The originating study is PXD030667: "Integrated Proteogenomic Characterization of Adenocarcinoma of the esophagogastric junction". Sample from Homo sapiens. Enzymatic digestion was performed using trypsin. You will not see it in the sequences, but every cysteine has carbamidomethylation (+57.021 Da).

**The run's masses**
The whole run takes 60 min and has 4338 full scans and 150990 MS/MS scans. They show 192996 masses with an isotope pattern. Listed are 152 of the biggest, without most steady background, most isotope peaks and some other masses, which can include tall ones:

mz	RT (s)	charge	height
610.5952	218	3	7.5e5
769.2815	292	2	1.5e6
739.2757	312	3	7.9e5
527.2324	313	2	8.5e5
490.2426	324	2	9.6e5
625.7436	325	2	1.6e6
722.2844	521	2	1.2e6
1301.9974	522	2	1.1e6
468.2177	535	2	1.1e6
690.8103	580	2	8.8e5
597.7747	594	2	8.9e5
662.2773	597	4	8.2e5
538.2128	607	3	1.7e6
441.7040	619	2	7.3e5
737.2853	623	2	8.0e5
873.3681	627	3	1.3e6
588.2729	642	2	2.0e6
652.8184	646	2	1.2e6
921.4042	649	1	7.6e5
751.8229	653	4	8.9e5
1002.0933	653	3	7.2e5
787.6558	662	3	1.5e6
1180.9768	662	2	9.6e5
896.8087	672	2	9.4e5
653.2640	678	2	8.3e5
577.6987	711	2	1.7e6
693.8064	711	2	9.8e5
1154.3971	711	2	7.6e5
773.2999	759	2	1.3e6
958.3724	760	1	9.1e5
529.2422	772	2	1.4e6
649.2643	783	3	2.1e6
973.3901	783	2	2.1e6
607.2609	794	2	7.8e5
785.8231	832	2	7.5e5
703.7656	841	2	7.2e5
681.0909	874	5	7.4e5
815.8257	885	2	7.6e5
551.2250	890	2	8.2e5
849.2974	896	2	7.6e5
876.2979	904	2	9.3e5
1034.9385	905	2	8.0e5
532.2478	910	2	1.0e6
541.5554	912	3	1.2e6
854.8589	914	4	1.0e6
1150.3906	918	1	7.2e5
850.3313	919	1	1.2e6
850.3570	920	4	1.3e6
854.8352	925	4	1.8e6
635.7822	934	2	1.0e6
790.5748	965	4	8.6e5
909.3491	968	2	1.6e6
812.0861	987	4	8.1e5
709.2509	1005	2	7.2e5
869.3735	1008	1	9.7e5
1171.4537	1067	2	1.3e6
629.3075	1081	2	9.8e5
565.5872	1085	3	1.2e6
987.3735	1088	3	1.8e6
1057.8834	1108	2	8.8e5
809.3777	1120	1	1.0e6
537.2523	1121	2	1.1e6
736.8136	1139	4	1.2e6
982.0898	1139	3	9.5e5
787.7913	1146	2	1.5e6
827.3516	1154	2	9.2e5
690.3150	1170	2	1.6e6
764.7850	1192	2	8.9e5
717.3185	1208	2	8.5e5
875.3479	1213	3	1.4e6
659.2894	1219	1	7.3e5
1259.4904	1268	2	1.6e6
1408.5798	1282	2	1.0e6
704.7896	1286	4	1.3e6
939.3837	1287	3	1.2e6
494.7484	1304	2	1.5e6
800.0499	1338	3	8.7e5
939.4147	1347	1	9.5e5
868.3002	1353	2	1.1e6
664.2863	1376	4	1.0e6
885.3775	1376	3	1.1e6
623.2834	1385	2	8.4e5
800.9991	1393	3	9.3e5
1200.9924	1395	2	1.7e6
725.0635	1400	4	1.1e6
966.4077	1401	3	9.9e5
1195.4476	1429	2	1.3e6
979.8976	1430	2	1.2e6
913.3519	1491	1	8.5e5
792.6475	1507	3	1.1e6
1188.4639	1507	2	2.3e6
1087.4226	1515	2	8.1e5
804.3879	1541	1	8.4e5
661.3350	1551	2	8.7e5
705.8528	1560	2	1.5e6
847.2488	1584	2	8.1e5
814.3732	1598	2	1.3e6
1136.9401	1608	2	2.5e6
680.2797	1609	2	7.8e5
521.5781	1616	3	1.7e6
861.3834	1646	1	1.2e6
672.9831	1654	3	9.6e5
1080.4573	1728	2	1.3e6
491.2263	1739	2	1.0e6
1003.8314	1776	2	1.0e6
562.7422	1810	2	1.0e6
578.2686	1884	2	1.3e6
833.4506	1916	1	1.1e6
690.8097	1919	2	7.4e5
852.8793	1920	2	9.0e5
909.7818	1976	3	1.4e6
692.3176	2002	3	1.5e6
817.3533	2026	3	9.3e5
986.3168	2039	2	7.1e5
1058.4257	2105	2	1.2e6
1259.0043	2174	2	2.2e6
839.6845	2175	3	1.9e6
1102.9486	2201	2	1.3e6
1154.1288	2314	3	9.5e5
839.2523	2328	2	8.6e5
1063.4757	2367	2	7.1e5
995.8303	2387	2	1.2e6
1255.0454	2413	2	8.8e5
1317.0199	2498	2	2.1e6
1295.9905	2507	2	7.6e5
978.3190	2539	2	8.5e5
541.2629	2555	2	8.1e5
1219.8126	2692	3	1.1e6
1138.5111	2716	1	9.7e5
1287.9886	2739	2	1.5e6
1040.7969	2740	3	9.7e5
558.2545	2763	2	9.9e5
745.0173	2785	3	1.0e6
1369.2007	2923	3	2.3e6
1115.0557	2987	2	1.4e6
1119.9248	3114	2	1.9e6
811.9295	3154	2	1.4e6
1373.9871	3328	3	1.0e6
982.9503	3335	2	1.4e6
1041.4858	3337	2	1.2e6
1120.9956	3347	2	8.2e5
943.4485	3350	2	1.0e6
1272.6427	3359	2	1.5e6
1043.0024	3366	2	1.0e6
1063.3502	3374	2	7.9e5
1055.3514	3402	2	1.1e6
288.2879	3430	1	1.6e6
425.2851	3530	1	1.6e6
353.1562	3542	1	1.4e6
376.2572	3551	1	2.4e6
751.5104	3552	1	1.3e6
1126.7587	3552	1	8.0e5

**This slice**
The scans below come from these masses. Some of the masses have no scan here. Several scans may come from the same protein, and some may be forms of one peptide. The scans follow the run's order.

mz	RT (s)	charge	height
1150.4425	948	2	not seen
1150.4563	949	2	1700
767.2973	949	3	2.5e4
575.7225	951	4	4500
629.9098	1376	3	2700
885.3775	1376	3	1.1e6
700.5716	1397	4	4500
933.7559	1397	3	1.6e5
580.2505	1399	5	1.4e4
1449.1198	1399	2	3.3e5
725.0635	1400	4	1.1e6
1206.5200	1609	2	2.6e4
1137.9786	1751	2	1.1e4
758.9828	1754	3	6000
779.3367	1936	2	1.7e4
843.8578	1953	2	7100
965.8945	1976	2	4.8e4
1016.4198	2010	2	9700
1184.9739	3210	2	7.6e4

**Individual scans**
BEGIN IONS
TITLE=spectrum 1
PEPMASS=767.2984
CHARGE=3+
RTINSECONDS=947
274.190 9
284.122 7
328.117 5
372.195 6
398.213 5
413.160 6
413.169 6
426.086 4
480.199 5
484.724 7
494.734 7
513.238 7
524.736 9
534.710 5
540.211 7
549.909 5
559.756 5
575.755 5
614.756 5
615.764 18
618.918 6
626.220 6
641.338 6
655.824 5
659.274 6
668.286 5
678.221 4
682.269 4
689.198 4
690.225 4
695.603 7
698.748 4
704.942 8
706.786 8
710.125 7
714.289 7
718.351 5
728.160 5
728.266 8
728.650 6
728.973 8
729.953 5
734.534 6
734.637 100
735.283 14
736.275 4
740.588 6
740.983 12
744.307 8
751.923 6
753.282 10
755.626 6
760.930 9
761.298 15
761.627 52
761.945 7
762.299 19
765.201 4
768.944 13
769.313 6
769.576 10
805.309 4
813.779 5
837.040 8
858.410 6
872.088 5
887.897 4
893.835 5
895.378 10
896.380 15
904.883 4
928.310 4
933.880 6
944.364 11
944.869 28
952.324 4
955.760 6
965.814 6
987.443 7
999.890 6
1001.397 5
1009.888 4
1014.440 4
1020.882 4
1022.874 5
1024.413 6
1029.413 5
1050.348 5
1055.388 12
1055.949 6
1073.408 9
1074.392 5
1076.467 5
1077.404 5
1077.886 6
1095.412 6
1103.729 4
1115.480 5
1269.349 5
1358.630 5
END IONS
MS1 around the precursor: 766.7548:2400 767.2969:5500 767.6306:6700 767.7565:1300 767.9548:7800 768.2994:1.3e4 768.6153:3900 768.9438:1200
Peak identities: 398.213 y3 +HNK, 513.238 y4 +D, 641.338 y5 +K, 1115.480 y9, 615.764 y10(2+) +D, 944.364 y15(2+), 1073.408 y17(2+) +EE, 284.122 b3 +PGE, 413.169 b4 +E, 1077.404 b18(2+), 484.724 y8-18(2+), 895.378 y15-98(2+), 999.890 y16-18(2+), 1024.413 y17-98(2+), 734.637 p-98(3+), 761.298 p-18(3+), 761.627 p-17(3+)
Best candidate: PGEEPS[Phospho]EYTDEEDTKDHNK (prob. 50%) / PGEEPSEYT[Phospho]DEEDTKDHNK (prob. 30%) / PGEEPSEY[Phospho]TDEEDTKDHNK (prob. 15%)
Protein: Membrane-associated progesterone receptor component 2 (PGRMC2, O15173)

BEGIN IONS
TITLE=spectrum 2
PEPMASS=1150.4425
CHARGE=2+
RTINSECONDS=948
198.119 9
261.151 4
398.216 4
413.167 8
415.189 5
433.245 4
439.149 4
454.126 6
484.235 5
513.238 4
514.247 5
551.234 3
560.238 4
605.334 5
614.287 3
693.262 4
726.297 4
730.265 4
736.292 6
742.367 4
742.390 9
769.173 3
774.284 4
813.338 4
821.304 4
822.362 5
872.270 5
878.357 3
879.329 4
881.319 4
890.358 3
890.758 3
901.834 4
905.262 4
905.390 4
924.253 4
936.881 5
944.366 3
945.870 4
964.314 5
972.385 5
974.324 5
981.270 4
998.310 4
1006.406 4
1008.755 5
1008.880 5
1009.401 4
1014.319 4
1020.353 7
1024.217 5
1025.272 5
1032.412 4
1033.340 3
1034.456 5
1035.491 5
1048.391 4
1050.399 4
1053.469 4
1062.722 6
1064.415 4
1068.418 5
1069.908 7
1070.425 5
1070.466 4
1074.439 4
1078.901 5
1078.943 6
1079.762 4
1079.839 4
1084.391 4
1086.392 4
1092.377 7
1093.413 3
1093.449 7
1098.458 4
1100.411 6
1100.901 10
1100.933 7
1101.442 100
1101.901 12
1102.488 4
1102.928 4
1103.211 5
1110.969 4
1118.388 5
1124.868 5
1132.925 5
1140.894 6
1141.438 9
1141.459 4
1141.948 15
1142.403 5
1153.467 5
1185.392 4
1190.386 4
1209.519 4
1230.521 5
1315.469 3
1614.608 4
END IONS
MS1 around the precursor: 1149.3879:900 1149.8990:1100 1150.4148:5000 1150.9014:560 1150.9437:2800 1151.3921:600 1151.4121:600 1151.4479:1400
Peak identities: 261.151 y2 +NK, 398.216 y3 +H, 513.238 y4 +D, 742.390 y6 +TK, 1230.521 y10, 944.366 y15(2+), 1008.880 y16(2+) +E, 1101.901 y18(2+) +GE, 413.167 b4, 726.297 b7 +PSE, 1185.392 b10 +Y[Phospho]TD, 1098.458 y9-17, 1064.415 y17-18(2+), 1093.413 y18-17(2+), 1101.442 p-98(2+), 1141.438 p-18(2+), 1141.948 p-17(2+)
Best candidate: PGEEPSEY[Phospho]TDEEDTKDHNK (prob. 65%) / PGEEPSEYT[Phospho]DEEDTKDHNK (prob. 30%)
Protein: Membrane-associated progesterone receptor component 2 (PGRMC2, O15173)

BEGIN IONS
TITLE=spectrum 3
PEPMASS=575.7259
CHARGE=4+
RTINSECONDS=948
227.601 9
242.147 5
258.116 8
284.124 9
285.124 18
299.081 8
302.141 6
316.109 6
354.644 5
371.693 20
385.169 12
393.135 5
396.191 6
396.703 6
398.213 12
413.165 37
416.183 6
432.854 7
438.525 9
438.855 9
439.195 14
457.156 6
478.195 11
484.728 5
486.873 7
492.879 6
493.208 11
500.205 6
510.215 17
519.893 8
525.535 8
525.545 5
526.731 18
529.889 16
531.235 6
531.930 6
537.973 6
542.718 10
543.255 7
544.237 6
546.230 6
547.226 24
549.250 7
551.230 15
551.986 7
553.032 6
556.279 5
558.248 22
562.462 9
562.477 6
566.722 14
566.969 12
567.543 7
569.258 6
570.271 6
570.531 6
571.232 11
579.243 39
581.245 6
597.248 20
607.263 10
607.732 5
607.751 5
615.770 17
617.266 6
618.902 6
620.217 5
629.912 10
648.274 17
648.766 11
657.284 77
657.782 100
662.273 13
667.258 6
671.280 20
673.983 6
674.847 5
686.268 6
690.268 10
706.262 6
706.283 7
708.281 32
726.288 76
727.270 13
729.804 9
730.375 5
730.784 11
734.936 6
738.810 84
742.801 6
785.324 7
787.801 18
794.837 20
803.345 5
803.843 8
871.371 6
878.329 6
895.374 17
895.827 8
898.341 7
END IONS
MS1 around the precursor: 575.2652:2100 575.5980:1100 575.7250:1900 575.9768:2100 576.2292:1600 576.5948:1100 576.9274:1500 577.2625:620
Peak identities: 398.213 y3 +HNK, 371.693 y6(2+) +TKD, 558.248 y9(2+) +EED, 615.770 y10(2+) +D, 706.262 y11(2+) +T[Phospho], 787.801 y12(2+) +Y, 525.535 y12(3+), 895.827 y14(2+) +SE, 629.912 y15(3+) +P, 734.936 y18(3+) +GEE, 284.124 b3 +PGE, 413.165 b4 +E, 510.215 b5 +P, 597.248 b6 +S, 726.288 b7 +E, 484.728 y8-18(2+), 549.250 y9-18(2+), 657.284 y11-98(2+), 738.810 y12-98(2+), 803.345 y13-98(2+), 895.374 y15-98(2+), 579.243 b6-18, 708.281 b7-18, 385.169 a4, 551.230 p-98(4+), 657.782 y11-98(2+)+i, 803.843 y13-98(2+)+i
Best candidate: PGEEPSEYT[Phospho]DEEDTKDHNK (prob. 98%)
Protein: Membrane-associated progesterone receptor component 2 (PGRMC2, O15173)

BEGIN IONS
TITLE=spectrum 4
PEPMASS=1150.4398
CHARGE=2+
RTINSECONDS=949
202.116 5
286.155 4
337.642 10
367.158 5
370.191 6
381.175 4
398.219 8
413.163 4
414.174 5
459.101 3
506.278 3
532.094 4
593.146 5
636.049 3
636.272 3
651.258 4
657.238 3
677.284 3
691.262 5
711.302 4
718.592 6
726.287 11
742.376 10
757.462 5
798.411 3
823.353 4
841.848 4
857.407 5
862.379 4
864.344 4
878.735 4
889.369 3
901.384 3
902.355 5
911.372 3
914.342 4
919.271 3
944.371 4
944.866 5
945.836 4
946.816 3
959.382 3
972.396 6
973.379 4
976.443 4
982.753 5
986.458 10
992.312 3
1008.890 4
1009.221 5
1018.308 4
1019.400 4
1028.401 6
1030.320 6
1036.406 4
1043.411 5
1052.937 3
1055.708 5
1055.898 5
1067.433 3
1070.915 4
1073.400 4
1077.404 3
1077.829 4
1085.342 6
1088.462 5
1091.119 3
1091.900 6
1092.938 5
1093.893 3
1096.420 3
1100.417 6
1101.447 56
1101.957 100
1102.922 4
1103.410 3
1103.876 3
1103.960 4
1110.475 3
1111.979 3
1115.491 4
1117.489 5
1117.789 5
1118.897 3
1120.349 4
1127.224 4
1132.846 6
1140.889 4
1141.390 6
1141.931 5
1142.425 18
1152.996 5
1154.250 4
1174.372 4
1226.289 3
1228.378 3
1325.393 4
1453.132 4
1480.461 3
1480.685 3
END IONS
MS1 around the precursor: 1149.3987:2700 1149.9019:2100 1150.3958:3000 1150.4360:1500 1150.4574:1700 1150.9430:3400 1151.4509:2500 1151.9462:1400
Same neutral mass as scan 3, in a different charge state and at about the same time. The peaks in common include that scan's b4, b7 and y3.
Peak identities: 398.219 y3 +HNK, 742.376 y6 +TKD, 857.407 y7 +D, 986.458 y8 +E, 1115.491 y9 +E, 944.371 y15(2+), 1008.890 y16(2+) +E, 1073.400 y17(2+) +E, 413.163 b4, 726.287 b7 +PSE, 889.369 b8 +Y, 1077.404 b18(2+), 1052.937 y18-98(2+), 972.396 b9-98, 1028.401 b18-98(2+), 1101.447 p-98(2+), 1141.931 p-17(2+), 944.866 y15(2+)+i, 1101.957 p-98(2+)+i
Best candidate: PGEEPSEYT[Phospho]DEEDTKDHNK (prob. 90%) / PGEEPS[Phospho]EYTDEEDTKDHNK (prob. 5%)
Protein: Membrane-associated progesterone receptor component 2 (PGRMC2, O15173)

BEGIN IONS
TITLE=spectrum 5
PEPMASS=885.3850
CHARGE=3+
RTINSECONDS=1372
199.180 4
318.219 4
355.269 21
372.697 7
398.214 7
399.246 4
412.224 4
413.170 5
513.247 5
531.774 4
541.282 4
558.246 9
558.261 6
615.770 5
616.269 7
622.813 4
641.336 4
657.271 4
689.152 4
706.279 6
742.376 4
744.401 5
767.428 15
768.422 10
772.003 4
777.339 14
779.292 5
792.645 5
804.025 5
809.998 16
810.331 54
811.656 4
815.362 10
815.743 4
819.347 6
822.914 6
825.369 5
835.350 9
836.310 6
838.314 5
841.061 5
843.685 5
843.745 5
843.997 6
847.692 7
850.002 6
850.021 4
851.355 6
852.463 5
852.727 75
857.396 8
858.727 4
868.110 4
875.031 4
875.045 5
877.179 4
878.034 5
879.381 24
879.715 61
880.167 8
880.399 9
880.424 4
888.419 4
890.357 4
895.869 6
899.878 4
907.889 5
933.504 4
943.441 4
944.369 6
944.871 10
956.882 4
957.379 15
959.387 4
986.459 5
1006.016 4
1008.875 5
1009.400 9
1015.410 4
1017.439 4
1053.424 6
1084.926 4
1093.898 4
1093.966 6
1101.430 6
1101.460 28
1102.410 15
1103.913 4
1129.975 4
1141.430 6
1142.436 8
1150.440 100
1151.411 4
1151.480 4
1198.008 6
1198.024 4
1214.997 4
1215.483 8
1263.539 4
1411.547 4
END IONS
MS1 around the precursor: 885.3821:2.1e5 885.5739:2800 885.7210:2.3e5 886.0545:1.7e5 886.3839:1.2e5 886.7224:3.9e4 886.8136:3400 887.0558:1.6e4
Compared with scan 3, the neutral mass is about 354.26 Da heavier. Shared peaks include that scan's y3, y9(2+), y10(2+) and y11(2+). Shifted by that mass: scan 3's b4 to 767.428 (b7 here).
Peak identities: 398.214 y3 +HNK, 513.247 y4 +D, 641.336 y5 +K, 742.376 y6 +T, 857.396 y7 +D, 986.459 y8 +E, 558.246 y9(2+) +E, 615.770 y10(2+) +D, 1411.547 y11 +T[Phospho], 706.279 y11(2+), 944.369 y15(2+), 1008.875 y16(2+) +E, 1150.440 y19(2+) +PGE, 809.998 y20(3+) +K, 847.692 y21(3+) +L, 355.269 b3 +LLK, 767.428 b7, 956.882 b16(2+), 657.271 y11-98(2+), 779.292 y12-17(2+), 1101.460 y19-98(2+), 1141.430 y19-18(2+), 933.504 b9-18, 531.774 b10-18(2+), 890.357 b15-18(2+), 907.889 b16-98(2+), 199.180 a2, 852.727 p-98(3+), 879.381 p-18(3+), 879.715 p-17(3+), 616.269 y10(2+)+i, 944.871 y15(2+)+i
Best candidate: LLKPGEEPSEYT[Phospho]DEEDTKDHNK (prob. 55%) / LLKPGEEPS[Phospho]EYTDEEDTKDHNK (prob. 35%) / LLKPGEEPSEY[Phospho]TDEEDTKDHNK (prob. 5%)
Protein: Membrane-associated progesterone receptor component 2 (PGRMC2, O15173)

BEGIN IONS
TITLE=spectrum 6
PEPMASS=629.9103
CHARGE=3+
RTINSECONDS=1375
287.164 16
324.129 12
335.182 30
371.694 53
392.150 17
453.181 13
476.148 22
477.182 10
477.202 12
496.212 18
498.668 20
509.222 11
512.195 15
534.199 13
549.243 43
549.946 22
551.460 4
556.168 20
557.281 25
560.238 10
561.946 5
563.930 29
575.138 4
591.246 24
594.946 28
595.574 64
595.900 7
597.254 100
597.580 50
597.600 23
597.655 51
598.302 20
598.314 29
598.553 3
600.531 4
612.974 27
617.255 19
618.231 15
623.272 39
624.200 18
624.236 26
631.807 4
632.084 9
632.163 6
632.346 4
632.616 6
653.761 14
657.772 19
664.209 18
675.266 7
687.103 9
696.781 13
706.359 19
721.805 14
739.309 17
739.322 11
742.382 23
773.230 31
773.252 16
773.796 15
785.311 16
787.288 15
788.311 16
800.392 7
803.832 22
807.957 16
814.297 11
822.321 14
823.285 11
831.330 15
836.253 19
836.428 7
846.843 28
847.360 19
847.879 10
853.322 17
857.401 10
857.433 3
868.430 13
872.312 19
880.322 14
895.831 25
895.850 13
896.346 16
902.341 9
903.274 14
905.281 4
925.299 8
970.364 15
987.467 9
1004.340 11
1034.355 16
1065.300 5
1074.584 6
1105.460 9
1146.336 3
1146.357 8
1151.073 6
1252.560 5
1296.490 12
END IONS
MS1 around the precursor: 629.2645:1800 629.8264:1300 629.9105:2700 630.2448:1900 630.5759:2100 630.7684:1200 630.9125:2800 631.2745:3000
Relative to scan 4, this peptide measures about 412.16 Da lighter. The peaks in common include scan 4's y6 and y7. Moved by the same mass: scan 4's b8 to 477.202 (b4 here).
Peak identities: 742.382 y6, 371.694 y6(2+), 857.401 y7 +D, 895.850 y14(2+), 477.202 b4, 773.230 b6 +T[Phospho]D, 1146.357 b9 +EED, 814.297 b13(2+), 496.212 y4-17, 549.243 y9-18(2+), 846.843 y14-98(2+), 560.238 b5-98, 675.266 b6-98, 696.781 b12-98(2+), 822.321 b14-98(2+), 597.254 p-98(3+), 624.236 p-17(3+), 896.346 y14(2+)+i
Best candidate: PSEYT[Phospho]DEEDTKDHNK (prob. 75%) / PS[Phospho]EYTDEEDTKDHNK (prob. 20%)
Protein: Membrane-associated progesterone receptor component 2 (PGRMC2, O15173)

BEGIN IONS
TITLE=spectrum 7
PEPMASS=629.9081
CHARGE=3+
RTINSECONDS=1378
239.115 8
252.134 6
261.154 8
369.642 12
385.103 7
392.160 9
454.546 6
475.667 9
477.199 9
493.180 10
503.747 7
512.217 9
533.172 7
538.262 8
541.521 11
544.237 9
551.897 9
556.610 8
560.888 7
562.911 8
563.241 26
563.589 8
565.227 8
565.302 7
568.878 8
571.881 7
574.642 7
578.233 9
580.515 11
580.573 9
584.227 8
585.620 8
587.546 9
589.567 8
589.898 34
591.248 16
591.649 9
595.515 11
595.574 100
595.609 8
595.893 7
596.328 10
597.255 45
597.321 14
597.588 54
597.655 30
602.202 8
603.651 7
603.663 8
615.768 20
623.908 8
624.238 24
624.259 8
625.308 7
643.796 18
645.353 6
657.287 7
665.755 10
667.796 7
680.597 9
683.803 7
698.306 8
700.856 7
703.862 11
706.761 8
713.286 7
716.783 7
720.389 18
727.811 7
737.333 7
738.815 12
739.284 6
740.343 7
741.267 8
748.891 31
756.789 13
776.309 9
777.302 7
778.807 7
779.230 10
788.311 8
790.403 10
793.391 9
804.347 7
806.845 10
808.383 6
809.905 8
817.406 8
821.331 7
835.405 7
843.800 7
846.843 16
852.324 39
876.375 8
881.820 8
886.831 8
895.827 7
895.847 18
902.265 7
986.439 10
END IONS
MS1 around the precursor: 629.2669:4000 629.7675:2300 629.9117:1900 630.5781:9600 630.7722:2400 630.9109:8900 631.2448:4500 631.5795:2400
Peak identities: 261.154 y2 +NK, 986.439 y8, 615.768 y10(2+) +DE, 852.324 y13(2+) +EYT[Phospho], 895.847 y14(2+) +S, 477.199 b4, 902.265 b7 +T[Phospho]DE, 657.287 y11-98(2+), 738.815 y12-98(2+), 778.807 y12-18(2+), 843.800 y13-17(2+), 846.843 y14-98(2+), 886.831 y14-18(2+), 597.255 p-98(3+), 623.908 p-18(3+), 624.238 p-17(3+), 597.588 p-98(3+)+i
Best candidate: PSEYT[Phospho]DEEDTKDHNK (prob. 75%) / PSEYTDEEDT[Phospho]KDHNK (prob. 20%)
Protein: Membrane-associated progesterone receptor component 2 (PGRMC2, O15173)

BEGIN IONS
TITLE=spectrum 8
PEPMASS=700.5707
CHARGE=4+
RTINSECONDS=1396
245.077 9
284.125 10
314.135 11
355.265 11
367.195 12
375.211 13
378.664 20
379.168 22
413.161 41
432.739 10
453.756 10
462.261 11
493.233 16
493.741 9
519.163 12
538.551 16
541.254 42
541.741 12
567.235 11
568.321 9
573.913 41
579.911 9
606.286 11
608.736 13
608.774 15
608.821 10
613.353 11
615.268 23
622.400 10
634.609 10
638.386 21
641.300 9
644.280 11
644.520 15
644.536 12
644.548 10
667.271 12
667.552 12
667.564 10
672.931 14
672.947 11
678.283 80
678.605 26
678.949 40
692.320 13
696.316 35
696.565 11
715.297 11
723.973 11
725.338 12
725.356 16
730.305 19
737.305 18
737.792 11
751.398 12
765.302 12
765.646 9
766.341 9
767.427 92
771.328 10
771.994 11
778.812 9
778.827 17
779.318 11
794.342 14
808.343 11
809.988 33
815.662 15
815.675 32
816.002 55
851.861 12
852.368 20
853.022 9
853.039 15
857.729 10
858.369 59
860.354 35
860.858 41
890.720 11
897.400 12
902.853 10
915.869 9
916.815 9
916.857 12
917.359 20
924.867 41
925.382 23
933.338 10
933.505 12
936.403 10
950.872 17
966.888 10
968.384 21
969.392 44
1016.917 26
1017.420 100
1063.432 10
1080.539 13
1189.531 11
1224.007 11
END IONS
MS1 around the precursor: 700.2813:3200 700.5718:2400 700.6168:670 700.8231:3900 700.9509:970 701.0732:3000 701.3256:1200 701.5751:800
Peak identities: 641.300 y5, 378.664 y6(2+) +D, 493.233 y8(2+) +TK, 615.268 y10(2+) +ED, 737.305 y12(2+) +DE, 778.827 y13(2+) +T[Dehydrated], 860.354 y14(2+) +Y, 573.913 y14(3+), 924.867 y15(2+) +E, 968.384 y16(2+) +S, 1016.917 y17(2+) +P, 678.283 y17(3+), 815.675 y21(3+), 858.369 y22(3+) +K, 355.265 b3 +LLK, 638.386 b6 +PGE, 767.427 b7 +E, 432.739 b8(2+) +P, 1080.539 b10 +SE, 245.077 y2-17, 541.741 y9-18(2+), 851.861 y14-17(2+), 915.869 y15-18(2+), 375.211 b7-18(2+), 933.505 b9-18, 696.316 p-17(4+), 284.125 internal PGE, 314.135 internal EPS, 413.161 internal PGEE, 696.565 p-17(4+)+i, 852.368 y14-17(2+)+i, 860.858 y14(2+)+i
Best candidate: LLKPGEEPSEYT[Dehydrated]DEEDTKDHNKQD (prob. 80%) / anything else (prob. 20%)
Protein: Membrane-associated progesterone receptor component 2 (PGRMC2, O15173), if the peptide is right

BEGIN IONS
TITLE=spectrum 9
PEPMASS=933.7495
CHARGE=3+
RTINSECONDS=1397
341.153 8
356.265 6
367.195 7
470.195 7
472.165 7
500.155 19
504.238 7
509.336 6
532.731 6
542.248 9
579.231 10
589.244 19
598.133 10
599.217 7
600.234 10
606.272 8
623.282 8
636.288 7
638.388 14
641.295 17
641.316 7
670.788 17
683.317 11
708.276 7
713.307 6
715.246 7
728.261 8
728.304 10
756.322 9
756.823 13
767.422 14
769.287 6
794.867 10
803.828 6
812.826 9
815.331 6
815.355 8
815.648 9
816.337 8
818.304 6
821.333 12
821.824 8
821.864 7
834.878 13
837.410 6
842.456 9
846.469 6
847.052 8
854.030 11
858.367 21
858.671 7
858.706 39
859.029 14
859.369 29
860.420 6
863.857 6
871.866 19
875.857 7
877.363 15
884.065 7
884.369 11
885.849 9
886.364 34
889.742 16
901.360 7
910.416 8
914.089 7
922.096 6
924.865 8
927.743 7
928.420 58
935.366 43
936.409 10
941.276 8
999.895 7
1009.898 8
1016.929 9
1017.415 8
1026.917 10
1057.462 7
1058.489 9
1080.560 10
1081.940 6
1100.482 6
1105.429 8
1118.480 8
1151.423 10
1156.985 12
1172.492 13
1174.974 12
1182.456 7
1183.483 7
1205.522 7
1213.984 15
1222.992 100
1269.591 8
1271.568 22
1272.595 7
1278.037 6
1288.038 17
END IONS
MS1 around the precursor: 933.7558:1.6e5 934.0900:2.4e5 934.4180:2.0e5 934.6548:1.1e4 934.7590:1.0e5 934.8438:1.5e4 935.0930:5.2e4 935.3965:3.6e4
Peak identities: 504.238 y4, 641.295 y5 +H, 756.322 y6 +D, 1100.482 y9 +DTK, 606.272 y10(2+) +E[Dehydrated], 670.788 y11(2+) +E, 728.304 y12(2+) +D, 924.865 y15(2+) +EYT, 1016.929 y17(2+) +PS, 1222.992 y21(2+), 858.367 y22(3+) +K, 509.336 b5, 638.388 b6 +E, 767.422 b7 +E, 1080.560 b10 +PSE, 794.867 b14(2+), 1205.522 b21(2+), 1269.591 b22(2+) +K, 623.282 y5-18, 542.248 y9-17(2+), 1213.984 y21-18(2+), 1278.037 y22-18(2+), 846.469 b8-18, 927.743 p-18(3+), 858.706 y22(3+)+i
Best candidate: LLKPGEEPSEYTDEE[Dehydrated]DTKDHNKQD (prob. 50%) / LLKPGEEPSEYTDEEDT[Dehydrated]KDHNKQD (prob. 15%) / LLKPGEEPSEYTDE[Dehydrated]EDTKDHNKQD (prob. 10%) / LLKPGEEPSEYTDEED[Dehydrated]TKDHNKQD (prob. 5%) / anything else (prob. 20%)
Protein: Membrane-associated progesterone receptor component 2 (PGRMC2, O15173)

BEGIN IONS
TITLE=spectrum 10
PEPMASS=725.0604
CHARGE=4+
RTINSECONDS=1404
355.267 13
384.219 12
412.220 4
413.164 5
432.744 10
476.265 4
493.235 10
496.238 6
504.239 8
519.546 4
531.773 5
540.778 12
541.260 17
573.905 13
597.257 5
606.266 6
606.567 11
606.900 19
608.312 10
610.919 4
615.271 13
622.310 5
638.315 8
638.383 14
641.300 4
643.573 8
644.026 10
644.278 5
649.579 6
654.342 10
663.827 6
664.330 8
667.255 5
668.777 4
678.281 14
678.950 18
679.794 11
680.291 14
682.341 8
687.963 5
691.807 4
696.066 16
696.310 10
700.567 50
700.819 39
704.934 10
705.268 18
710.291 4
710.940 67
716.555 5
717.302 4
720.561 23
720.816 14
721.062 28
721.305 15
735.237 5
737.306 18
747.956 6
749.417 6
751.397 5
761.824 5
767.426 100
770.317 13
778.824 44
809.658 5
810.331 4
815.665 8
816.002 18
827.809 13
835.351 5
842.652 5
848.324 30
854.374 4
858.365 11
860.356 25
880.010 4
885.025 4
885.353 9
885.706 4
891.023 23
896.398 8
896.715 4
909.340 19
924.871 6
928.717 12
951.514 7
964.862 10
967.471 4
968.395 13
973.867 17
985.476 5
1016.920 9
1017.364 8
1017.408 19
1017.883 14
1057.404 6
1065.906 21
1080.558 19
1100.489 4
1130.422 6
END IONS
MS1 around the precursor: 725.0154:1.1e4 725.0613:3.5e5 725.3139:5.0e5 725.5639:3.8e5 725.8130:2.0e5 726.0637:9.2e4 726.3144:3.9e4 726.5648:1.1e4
Peak identities: 504.239 y4, 641.300 y5 +H, 985.476 y8 +TKD, 493.235 y8(2+), 1100.489 y9 +D, 615.271 y10(2+) +E, 679.794 y11(2+) +E, 737.306 y12(2+) +D, 827.809 y13(2+) +T[Phospho], 909.340 y14(2+) +Y, 606.567 y14(3+), 973.867 y15(2+) +E, 649.579 y15(3+), 1017.364 y16(2+) +S, 1065.906 y17(2+) +P, 710.940 y17(3+), 1130.422 y18(2+) +E, 848.324 y21(3+) +PGE, 891.023 y22(3+) +K, 928.717 y23(3+) +L, 355.267 b3 +LLK, 638.383 b6 +PGE, 767.426 b7 +E, 384.219 b7(2+), 432.744 b8(2+) +P, 951.514 b9 +S, 476.265 b9(2+), 1080.558 b10 +E, 540.778 b10(2+), 622.310 b11(2+) +Y, 967.471 y8-18, 606.266 y10-18(2+), 778.824 y13-98(2+), 860.356 y14-98(2+), 924.871 y15-98(2+), 964.862 y15-18(2+), 968.395 y16-98(2+), 1016.920 y17-98(2+), 1057.404 y17-17(2+), 749.417 b7-18, 531.773 b10-18(2+), 663.827 b12-98(2+), 761.824 b13-17(2+), 700.567 p-98(4+), 720.561 p-18(4+), 720.816 p-17(4+), 412.220 internal KPGE, 413.164 internal PGEE, 606.900 y14(3+)+i, 664.330 b12-98(2+)+i, 680.291 y11(2+)+i, 700.819 p-98(4+)+i, 721.062 p-17(4+)+i
Best candidate: LLKPGEEPSEYT[Phospho]DEEDTKDHNKQD (prob. 99%)
Protein: Membrane-associated progesterone receptor component 2 (PGRMC2, O15173)

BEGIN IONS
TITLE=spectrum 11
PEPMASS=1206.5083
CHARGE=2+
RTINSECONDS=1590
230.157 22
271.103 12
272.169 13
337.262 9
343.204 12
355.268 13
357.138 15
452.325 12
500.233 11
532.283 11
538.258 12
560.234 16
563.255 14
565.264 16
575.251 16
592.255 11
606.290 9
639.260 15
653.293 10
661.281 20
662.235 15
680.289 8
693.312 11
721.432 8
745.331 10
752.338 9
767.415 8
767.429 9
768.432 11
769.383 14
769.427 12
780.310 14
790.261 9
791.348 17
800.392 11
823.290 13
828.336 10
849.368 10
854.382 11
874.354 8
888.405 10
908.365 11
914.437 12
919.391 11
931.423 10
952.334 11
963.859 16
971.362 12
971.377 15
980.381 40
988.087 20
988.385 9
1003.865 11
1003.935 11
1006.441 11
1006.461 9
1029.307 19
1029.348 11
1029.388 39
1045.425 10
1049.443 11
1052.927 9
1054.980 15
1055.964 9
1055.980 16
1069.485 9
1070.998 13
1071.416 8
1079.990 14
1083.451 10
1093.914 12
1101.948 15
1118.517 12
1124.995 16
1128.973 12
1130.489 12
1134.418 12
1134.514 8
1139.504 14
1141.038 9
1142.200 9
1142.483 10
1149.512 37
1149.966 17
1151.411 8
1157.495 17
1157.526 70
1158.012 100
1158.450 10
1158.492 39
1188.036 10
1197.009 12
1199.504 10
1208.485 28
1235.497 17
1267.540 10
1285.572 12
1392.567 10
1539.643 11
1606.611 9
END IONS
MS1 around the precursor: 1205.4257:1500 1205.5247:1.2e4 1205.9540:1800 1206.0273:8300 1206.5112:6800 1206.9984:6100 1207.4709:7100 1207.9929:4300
Compared with scan 10, this peptide measures about 485.21 Da lighter. The peaks in common include scan 10's b3 and b7. Shifted by that mass, divided by the ion's charge: scan 10's y17(2+) to 823.290 (y13(2+) here).
Peak identities: 271.103 y2 +DH, 988.385 y8, 823.290 y13(2+), 952.334 y15(2+) +EE, 1029.388 y17(2+) +PG, 1149.966 y19(2+) +LK, 355.268 b3 +LLK, 452.325 b4 +P, 767.429 b7 +GEE, 1539.643 b13, 1128.973 b19(2+), 971.362 y8-17, 1071.416 y9-18, 980.381 y17-98(2+), 337.262 b3-18, 653.293 b11-18(2+), 1079.990 b19-98(2+), 1157.526 p-98(2+)
Best candidate: LLKPGEEPS[Phospho]EYTDEEDTKDH (prob. 65%) / LLKPGEEPSEYT[Phospho]DEEDTKDH (prob. 20%) / anything else (prob. 15%)
Protein: Membrane-associated progesterone receptor component 2 (PGRMC2, O15173)

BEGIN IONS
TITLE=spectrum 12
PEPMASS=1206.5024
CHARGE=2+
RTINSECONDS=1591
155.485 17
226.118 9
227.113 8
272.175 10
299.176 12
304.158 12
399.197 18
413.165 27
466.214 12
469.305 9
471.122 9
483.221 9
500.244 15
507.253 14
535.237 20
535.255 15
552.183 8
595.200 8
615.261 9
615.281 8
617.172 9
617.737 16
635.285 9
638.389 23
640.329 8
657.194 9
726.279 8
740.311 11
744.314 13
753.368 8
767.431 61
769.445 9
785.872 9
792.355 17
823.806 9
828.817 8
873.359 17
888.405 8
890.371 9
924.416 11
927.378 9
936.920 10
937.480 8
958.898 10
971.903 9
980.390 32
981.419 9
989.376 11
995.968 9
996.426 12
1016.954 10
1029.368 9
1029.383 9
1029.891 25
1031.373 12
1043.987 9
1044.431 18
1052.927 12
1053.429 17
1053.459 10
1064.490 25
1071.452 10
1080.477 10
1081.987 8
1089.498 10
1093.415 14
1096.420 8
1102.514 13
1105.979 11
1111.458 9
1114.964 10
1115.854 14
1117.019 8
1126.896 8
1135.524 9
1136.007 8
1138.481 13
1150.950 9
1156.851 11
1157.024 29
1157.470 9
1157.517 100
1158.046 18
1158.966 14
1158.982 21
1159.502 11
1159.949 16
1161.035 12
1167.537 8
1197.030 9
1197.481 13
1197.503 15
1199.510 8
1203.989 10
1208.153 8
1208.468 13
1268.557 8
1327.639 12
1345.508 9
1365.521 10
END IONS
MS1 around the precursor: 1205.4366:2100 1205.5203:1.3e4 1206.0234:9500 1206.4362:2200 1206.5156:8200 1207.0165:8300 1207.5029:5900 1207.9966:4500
Against scan 10, this peptide measures about 485.22 Da lighter. The peaks in common include that scan's b6 and b7. Shifted by that mass: scan 10's y8 to 500.244 (y4 here), y9 to 615.281 (y5 here).
Peak identities: 399.197 y3 +KDH, 500.244 y4 +T, 615.281 y5 +D, 744.314 y6 +E, 873.359 y7 +E, 1029.383 y17(2+), 1093.415 y18(2+) +K, 638.389 b6, 767.431 b7 +E, 1071.452 b18(2+), 483.221 y4-17, 617.737 y10-18(2+), 980.390 y17-98(2+), 1044.431 y18-98(2+), 785.872 b14-98(2+), 890.371 b15-18(2+), 1157.517 p-98(2+), 1197.503 p-18(2+), 413.165 internal PGEE
Best candidate: LLKPGEEPS[Phospho]EYTDEEDTKDH (prob. 75%) / LLKPGEEPSEYT[Phospho]DEEDTKDH (prob. 20%)
Protein: Membrane-associated progesterone receptor component 2 (PGRMC2, O15173)

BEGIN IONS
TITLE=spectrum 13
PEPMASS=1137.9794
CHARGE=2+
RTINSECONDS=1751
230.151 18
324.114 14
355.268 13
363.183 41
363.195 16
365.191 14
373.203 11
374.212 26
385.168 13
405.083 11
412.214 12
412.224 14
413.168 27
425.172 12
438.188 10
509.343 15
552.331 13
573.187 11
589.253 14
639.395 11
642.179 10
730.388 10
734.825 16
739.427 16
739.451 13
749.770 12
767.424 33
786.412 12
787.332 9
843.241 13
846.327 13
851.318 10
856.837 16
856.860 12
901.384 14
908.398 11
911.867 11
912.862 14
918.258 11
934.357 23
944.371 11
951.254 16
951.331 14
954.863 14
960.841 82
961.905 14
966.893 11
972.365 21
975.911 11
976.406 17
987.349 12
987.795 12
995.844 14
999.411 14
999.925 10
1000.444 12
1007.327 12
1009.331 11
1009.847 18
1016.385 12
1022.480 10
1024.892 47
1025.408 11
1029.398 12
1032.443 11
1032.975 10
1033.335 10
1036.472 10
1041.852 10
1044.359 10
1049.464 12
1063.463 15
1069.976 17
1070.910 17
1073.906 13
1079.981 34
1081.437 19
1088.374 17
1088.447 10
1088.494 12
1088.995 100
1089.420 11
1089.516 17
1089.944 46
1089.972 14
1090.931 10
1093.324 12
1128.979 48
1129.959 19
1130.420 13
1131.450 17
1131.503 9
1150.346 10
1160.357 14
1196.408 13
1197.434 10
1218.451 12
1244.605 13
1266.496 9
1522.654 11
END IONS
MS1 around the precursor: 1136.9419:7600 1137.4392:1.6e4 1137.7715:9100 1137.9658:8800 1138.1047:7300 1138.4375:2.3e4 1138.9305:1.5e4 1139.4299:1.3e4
Peak identities: 363.183 y3 +TKD, 851.318 y7, 960.841 y16(2+), 1024.892 y17(2+) +K, 1081.437 y18(2+) +L, 355.268 b3 +LLK, 509.343 b5 +PG, 767.424 b7 +EE, 589.253 y5-18, 934.357 y8-98, 911.867 y16-98(2+), 975.911 y17-98(2+), 1016.385 y17-17(2+), 1032.443 y18-98(2+), 1022.480 b18-98(2+), 739.427 a7, 1088.995 p-98(2+), 1128.979 p-18(2+), 412.214 internal KPGE, 976.406 y17-98(2+)+i
Best candidate: LLKPGEEPSEYT[Phospho]DEEDTKD (prob. 35%) / LLKPGEEPS[Phospho]EYTDEEDTKD (prob. 20%) / anything else (prob. 45%)
Protein: Membrane-associated progesterone receptor component 2 (PGRMC2, O15173), if the peptide is right

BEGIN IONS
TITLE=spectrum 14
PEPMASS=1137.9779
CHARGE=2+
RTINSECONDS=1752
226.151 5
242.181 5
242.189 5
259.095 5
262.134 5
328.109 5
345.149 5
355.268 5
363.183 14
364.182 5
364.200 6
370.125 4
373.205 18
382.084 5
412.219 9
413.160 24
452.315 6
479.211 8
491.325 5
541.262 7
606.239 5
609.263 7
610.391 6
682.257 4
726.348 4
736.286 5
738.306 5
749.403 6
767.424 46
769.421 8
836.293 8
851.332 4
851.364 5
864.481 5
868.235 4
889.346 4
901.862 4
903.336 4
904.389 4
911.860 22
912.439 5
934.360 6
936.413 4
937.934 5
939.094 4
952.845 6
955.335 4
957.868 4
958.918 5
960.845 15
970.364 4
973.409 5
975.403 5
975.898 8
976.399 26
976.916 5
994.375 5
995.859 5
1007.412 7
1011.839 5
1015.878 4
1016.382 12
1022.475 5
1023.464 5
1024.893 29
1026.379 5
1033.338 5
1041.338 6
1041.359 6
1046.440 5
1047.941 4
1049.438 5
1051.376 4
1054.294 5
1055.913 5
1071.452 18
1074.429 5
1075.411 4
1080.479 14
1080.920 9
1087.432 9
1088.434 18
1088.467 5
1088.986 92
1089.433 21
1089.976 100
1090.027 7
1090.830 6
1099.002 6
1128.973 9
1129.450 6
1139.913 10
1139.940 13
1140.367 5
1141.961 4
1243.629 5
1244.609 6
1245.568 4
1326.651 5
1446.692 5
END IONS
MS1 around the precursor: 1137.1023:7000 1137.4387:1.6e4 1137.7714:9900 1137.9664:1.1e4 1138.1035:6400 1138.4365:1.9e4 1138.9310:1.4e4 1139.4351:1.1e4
Peak identities: 262.134 y2 +KD, 363.183 y3 +T, 736.286 y6 +EED, 851.332 y7 +D, 960.845 y16(2+), 1024.893 y17(2+) +K, 355.268 b3 +LLK, 452.315 b4 +P, 767.424 b7 +GEE, 864.481 b8 +P, 1243.629 b11 +SEY, 1007.412 b17(2+), 1071.452 b18(2+) +K, 934.360 y8-98, 911.860 y16-98(2+), 975.898 y17-98(2+), 1015.878 y17-18(2+), 1016.382 y17-17(2+), 491.325 b5-18, 749.403 b7-18, 1326.651 b12-98, 1022.475 b18-98(2+), 1088.986 p-98(2+), 1128.973 p-18(2+), 1129.450 p-17(2+), 412.219 internal KPGE
Best candidate: LLKPGEEPSEYT[Phospho]DEEDTKD (prob. 70%) / LLKPGEEPS[Phospho]EYTDEEDTKD (prob. 30%)
Protein: Membrane-associated progesterone receptor component 2 (PGRMC2, O15173)

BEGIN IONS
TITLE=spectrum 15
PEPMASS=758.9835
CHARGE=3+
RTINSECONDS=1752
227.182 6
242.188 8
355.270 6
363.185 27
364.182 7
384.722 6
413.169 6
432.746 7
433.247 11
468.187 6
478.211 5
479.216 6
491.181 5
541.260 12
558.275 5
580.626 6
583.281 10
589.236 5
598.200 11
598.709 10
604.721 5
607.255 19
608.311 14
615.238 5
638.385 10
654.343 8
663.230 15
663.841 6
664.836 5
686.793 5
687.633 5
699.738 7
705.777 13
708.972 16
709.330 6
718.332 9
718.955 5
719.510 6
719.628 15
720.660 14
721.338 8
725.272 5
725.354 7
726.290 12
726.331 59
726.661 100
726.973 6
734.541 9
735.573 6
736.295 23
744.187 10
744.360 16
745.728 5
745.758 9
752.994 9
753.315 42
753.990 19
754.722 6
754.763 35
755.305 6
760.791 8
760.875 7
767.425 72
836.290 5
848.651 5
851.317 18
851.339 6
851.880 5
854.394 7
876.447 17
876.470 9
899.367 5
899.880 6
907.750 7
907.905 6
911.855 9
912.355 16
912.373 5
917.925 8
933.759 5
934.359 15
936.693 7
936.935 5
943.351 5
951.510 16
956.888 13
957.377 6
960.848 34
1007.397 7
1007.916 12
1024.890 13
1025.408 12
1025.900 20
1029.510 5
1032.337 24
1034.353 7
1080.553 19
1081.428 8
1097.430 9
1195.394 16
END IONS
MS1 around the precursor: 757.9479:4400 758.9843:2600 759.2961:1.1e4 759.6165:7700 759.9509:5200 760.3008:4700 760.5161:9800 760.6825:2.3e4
Against scan 10, this peptide measures about 622.28 Da lighter. Shared peaks include scan 10's b3, b6, b7, b8(2+), b9 and b10. Shifted by that mass, divided by the ion's charge: scan 10's y8 to 363.185 (y3 here), y9 to 478.211 (y4 here), y14(2+) to 598.200 (y9(2+) here), y17(2+) to 754.763 (y12(2+) here).
Peak identities: 363.185 y3 +TKD, 478.211 y4 +D, 607.255 y5 +E, 736.295 y6 +E, 851.317 y7 +D, 1032.337 y8 +T[Phospho], 1195.394 y9 +Y, 598.200 y9(2+), 754.763 y12(2+) +PSE, 960.848 y16(2+), 1024.890 y17(2+) +K, 1081.428 y18(2+) +L, 355.270 b3 +LLK, 638.385 b6 +PGE, 767.425 b7 +E, 432.746 b8(2+) +P, 951.510 b9 +S, 1080.553 b10 +E, 899.367 b15(2+), 956.888 b16(2+) +D, 1007.397 b17(2+) +T, 589.236 y5-18, 934.359 y8-98, 1097.430 y9-98, 705.777 y12-98(2+), 745.758 y12-18(2+), 911.855 y16-98(2+), 663.841 b12-98(2+), 721.338 b13-98(2+), 907.905 b16-98(2+), 726.331 p-98(3+), 752.994 p-18(3+), 753.315 p-17(3+), 726.661 p-98(3+)+i, 912.355 y16-98(2+)+i
Best candidate: LLKPGEEPSEYT[Phospho]DEEDTKD (prob. 99%)
Protein: Membrane-associated progesterone receptor component 2 (PGRMC2, O15173)

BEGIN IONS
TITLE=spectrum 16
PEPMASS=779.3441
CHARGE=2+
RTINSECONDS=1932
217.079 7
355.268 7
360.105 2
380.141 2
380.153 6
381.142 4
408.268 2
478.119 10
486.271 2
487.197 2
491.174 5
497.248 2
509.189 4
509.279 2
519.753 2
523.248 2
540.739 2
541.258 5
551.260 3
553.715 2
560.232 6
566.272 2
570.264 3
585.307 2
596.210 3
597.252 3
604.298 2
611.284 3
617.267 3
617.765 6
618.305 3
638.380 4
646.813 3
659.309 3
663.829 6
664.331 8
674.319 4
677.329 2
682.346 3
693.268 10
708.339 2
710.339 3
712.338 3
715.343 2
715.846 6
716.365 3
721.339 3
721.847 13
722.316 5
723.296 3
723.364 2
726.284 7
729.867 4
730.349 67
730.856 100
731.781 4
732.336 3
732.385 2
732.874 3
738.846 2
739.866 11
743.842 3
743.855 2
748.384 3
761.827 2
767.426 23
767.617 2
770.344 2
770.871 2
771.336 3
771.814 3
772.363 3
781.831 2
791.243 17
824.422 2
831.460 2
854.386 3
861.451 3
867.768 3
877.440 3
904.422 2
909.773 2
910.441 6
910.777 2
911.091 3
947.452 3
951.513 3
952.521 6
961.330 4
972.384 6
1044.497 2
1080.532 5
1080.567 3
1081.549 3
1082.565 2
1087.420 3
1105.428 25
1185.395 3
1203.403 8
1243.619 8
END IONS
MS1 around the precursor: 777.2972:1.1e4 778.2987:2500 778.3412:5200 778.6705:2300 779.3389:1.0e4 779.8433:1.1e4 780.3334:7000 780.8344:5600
Peak identities: 478.119 y3 +YT[Phospho]D, 791.243 y6 +PSE, 1203.403 y10, 355.268 b3 +LLK, 638.380 b6 +PGE, 767.426 b7 +E, 951.513 b9 +PS, 1080.567 b10 +E, 1243.619 b11 +Y, 217.079 y2-98, 380.141 y3-98, 509.189 y4-98, 596.210 y5-98, 693.268 y6-98, 1105.428 y10-98, 1185.395 y10-18, 617.267 y11-98(2+), 663.829 b12-98(2+), 730.349 p-98(2+), 770.344 p-18(2+), 597.252 internal PGEEPS, 664.331 b12-98(2+)+i, 730.856 p-98(2+)+i
Best candidate: LLKPGEEPSEYT[Phospho]D (prob. 45%) / anything else (prob. 55%)
Protein: Membrane-associated progesterone receptor component 2 (PGRMC2, O15173), if the peptide is right

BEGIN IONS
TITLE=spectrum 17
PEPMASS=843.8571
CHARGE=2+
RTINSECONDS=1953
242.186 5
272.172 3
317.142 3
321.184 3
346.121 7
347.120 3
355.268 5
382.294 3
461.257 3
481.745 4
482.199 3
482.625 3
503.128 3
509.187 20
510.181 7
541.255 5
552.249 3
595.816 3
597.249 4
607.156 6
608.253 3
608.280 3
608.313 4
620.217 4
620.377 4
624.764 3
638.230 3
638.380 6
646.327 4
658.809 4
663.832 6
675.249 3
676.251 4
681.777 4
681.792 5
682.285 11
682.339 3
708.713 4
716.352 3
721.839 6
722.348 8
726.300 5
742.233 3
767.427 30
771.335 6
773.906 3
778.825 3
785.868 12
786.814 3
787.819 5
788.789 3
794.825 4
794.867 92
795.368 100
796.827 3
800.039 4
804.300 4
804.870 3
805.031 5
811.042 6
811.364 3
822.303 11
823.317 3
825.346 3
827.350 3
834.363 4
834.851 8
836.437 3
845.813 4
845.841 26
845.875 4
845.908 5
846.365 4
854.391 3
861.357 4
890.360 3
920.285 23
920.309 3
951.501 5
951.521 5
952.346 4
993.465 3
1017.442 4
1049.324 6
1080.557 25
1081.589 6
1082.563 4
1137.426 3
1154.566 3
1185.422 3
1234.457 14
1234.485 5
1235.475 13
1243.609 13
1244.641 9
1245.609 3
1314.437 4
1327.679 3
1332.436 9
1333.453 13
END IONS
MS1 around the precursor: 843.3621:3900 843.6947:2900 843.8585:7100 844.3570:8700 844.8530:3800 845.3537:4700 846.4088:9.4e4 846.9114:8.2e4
Against scan 15, this peptide measures about 588.23 Da lighter. The peaks in common include that scan's b3, b6, b7, b9 and b10. Shifted by that mass: scan 15's y9 to 607.156 (y4 here).
Peak identities: 607.156 y4, 920.285 y7 +PSE, 1049.324 y8 +E, 1332.436 y11 +PGE, 355.268 b3 +LLK, 638.380 b6 +PGE, 767.427 b7 +E, 951.521 b9 +PS, 1080.557 b10 +E, 1243.609 b11 +Y, 346.121 y3-98, 509.187 y4-98, 638.230 y5-98, 822.303 y7-98, 1137.426 y10-98, 1234.485 y11-98, 1314.437 y11-18, 681.792 y12-98(2+), 620.377 b6-18, 663.832 b12-98(2+), 794.867 p-98(2+), 834.851 p-18(2+), 597.249 internal PGEEPS, 795.368 p-98(2+)+i
Best candidate: LLKPGEEPSEYT[Phospho]DE (prob. 99%)
Protein: Membrane-associated progesterone receptor component 2 (PGRMC2, O15173)

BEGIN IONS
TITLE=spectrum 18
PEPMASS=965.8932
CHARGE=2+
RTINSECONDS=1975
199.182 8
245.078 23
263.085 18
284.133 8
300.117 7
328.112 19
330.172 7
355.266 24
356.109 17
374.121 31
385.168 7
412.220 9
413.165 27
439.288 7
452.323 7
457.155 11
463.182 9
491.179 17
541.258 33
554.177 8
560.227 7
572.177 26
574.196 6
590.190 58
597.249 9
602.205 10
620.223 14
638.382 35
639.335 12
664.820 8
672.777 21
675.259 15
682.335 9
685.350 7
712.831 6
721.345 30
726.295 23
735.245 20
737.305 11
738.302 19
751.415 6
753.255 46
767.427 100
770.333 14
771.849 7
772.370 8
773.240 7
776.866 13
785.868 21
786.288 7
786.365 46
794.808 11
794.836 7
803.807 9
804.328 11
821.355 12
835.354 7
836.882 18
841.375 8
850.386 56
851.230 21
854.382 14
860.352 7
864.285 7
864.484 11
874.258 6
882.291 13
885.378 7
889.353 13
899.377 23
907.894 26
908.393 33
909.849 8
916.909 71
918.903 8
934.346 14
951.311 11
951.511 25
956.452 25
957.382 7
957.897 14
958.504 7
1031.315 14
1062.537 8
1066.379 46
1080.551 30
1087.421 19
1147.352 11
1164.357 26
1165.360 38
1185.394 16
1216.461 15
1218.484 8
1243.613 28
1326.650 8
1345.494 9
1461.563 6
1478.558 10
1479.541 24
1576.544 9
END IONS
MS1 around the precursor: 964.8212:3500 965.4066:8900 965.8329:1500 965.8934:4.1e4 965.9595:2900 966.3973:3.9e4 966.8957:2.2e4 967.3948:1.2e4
Relative to scan 17, the neutral mass is about 244.07 Da heavier. Recurring here: scan 17's b3, b6, b7, b9, b10 and b11. Shifted by that mass: scan 17's y4 to 851.230 (y6 here), y7 to 1164.357 (y9 here).
Peak identities: 263.085 y2 +ED, 851.230 y6, 1164.357 y9 +PSE, 1576.544 y13, 355.266 b3 +LLK, 452.323 b4 +P, 638.382 b6 +GE, 767.427 b7 +E, 864.484 b8 +P, 951.511 b9 +S, 1080.551 b10 +E, 1243.613 b11 +Y, 712.831 b12(2+) +T[Phospho], 770.333 b13(2+) +D, 899.377 b15(2+) +EE, 245.078 y2-18, 374.121 y3-18, 590.190 y5-98, 753.255 y6-98, 882.291 y7-98, 1066.379 y9-98, 1478.558 y13-98, 860.352 y15-98(2+), 1062.537 b10-18, 1326.650 b12-98, 721.345 b13-98(2+), 785.868 b14-98(2+), 850.386 b15-98(2+), 199.182 a2, 916.909 p-98(2+), 957.382 p-17(2+), 412.220 internal KPGE, 413.165 internal PGEE, 597.249 internal PGEEPS, 773.240 internal PSEYT[Phospho]D
Best candidate: LLKPGEEPSEYT[Phospho]DEED (prob. 99%)
Protein: Membrane-associated progesterone receptor component 2 (PGRMC2, O15173)

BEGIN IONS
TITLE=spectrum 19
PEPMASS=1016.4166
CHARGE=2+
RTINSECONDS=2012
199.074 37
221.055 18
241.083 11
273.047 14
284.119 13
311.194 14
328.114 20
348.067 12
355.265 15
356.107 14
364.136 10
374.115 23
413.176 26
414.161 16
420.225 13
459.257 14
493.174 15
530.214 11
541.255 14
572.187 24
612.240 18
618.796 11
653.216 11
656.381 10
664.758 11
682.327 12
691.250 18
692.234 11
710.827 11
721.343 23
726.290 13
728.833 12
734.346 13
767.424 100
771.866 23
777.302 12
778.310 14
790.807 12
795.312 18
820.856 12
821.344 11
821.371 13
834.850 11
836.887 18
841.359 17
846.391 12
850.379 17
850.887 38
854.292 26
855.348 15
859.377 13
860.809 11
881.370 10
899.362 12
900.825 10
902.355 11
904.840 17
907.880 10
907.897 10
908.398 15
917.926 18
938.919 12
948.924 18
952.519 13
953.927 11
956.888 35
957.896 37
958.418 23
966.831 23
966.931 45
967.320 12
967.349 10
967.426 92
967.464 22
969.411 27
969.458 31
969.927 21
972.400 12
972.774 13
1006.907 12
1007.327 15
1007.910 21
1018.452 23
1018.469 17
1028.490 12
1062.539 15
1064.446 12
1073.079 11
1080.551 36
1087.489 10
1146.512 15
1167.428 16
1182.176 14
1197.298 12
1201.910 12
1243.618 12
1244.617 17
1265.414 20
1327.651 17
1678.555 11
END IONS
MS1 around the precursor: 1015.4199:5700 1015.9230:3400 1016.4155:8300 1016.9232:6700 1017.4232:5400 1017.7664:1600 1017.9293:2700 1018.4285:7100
Relative to scan 18, the neutral mass is about 101.05 Da heavier. The peaks in common include scan 18's b3, b7, b10, b11 and b15(2+). Shifted by that mass: that scan's y2 to 364.136 (y3 here), y9 to 1265.414 (y10 here).
Peak identities: 364.136 y3 +EDT, 493.174 y4 +E, 1265.414 y10, 355.265 b3 +LLK, 767.424 b7, 1080.551 b10 +PSE, 1243.618 b11 +Y, 834.850 b14(2+) +T[Phospho]DE, 899.362 b15(2+) +E, 956.888 b16(2+) +D, 691.250 y6-98, 854.292 y7-98, 1167.428 y10-98, 1062.539 b10-18, 721.343 b13-98(2+), 850.379 b15-98(2+), 907.897 b16-98(2+), 967.426 p-98(2+), 1007.910 p-17(2+), 356.107 internal DEE-18, 374.115 internal DEE, 908.398 b16-98(2+)+i, 1244.617 b11+i
Best candidate: LLKPGEEPSEYT[Phospho]DEEDT (prob. 99%)
Protein: Membrane-associated progesterone receptor component 2 (PGRMC2, O15173)

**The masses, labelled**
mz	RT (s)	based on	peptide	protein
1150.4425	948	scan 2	PGEEPSEY[Phospho]TDEEDTKDHNK (site uncertain)	PGRMC2
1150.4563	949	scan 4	PGEEPSEYT[Phospho]DEEDTKDHNK (site uncertain)	PGRMC2
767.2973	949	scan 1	PGEEPS[Phospho]EYTDEEDTKDHNK (site uncertain)	PGRMC2
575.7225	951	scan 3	PGEEPSEYT[Phospho]DEEDTKDHNK	PGRMC2
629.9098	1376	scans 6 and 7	PSEYT[Phospho]DEEDTKDHNK (site uncertain)	PGRMC2
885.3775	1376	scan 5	LLKPGEEPSEYT[Phospho]DEEDTKDHNK (site uncertain)	PGRMC2
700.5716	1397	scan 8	LLKPGEEPSEYT[Dehydrated]DEEDTKDHNKQD (uncertain)	PGRMC2, if the peptide is right
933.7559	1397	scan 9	LLKPGEEPSEYTDEE[Dehydrated]DTKDHNKQD (site uncertain)	PGRMC2
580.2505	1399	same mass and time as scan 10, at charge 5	LLKPGEEPSEYT[Phospho]DEEDTKDHNKQD	PGRMC2
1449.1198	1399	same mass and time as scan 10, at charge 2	LLKPGEEPSEYT[Phospho]DEEDTKDHNKQD	PGRMC2
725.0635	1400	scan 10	LLKPGEEPSEYT[Phospho]DEEDTKDHNKQD	PGRMC2
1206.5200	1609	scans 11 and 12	LLKPGEEPS[Phospho]EYTDEEDTKDH (site uncertain)	PGRMC2
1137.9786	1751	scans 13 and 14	LLKPGEEPSEYT[Phospho]DEEDTKD (site uncertain)	PGRMC2
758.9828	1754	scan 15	LLKPGEEPSEYT[Phospho]DEEDTKD	PGRMC2
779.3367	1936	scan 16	LLKPGEEPSEYT[Phospho]D (only a guess)	PGRMC2, if the peptide is right
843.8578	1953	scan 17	LLKPGEEPSEYT[Phospho]DE	PGRMC2
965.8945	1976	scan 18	LLKPGEEPSEYT[Phospho]DEED	PGRMC2
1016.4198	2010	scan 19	LLKPGEEPSEYT[Phospho]DEEDT	PGRMC2
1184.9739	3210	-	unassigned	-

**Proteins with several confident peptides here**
- Scans 1, 2, 3, 4, 5, 6, 7, 9, 10, 11, 12, 14, 15, 17, 18 and 19: 9 peptides of Membrane-associated progesterone receptor component 2 (PGRMC2, O15173). These scans cover residues 200-223 of its 223 residues. Scans 8, 13 and 16 may belong here too.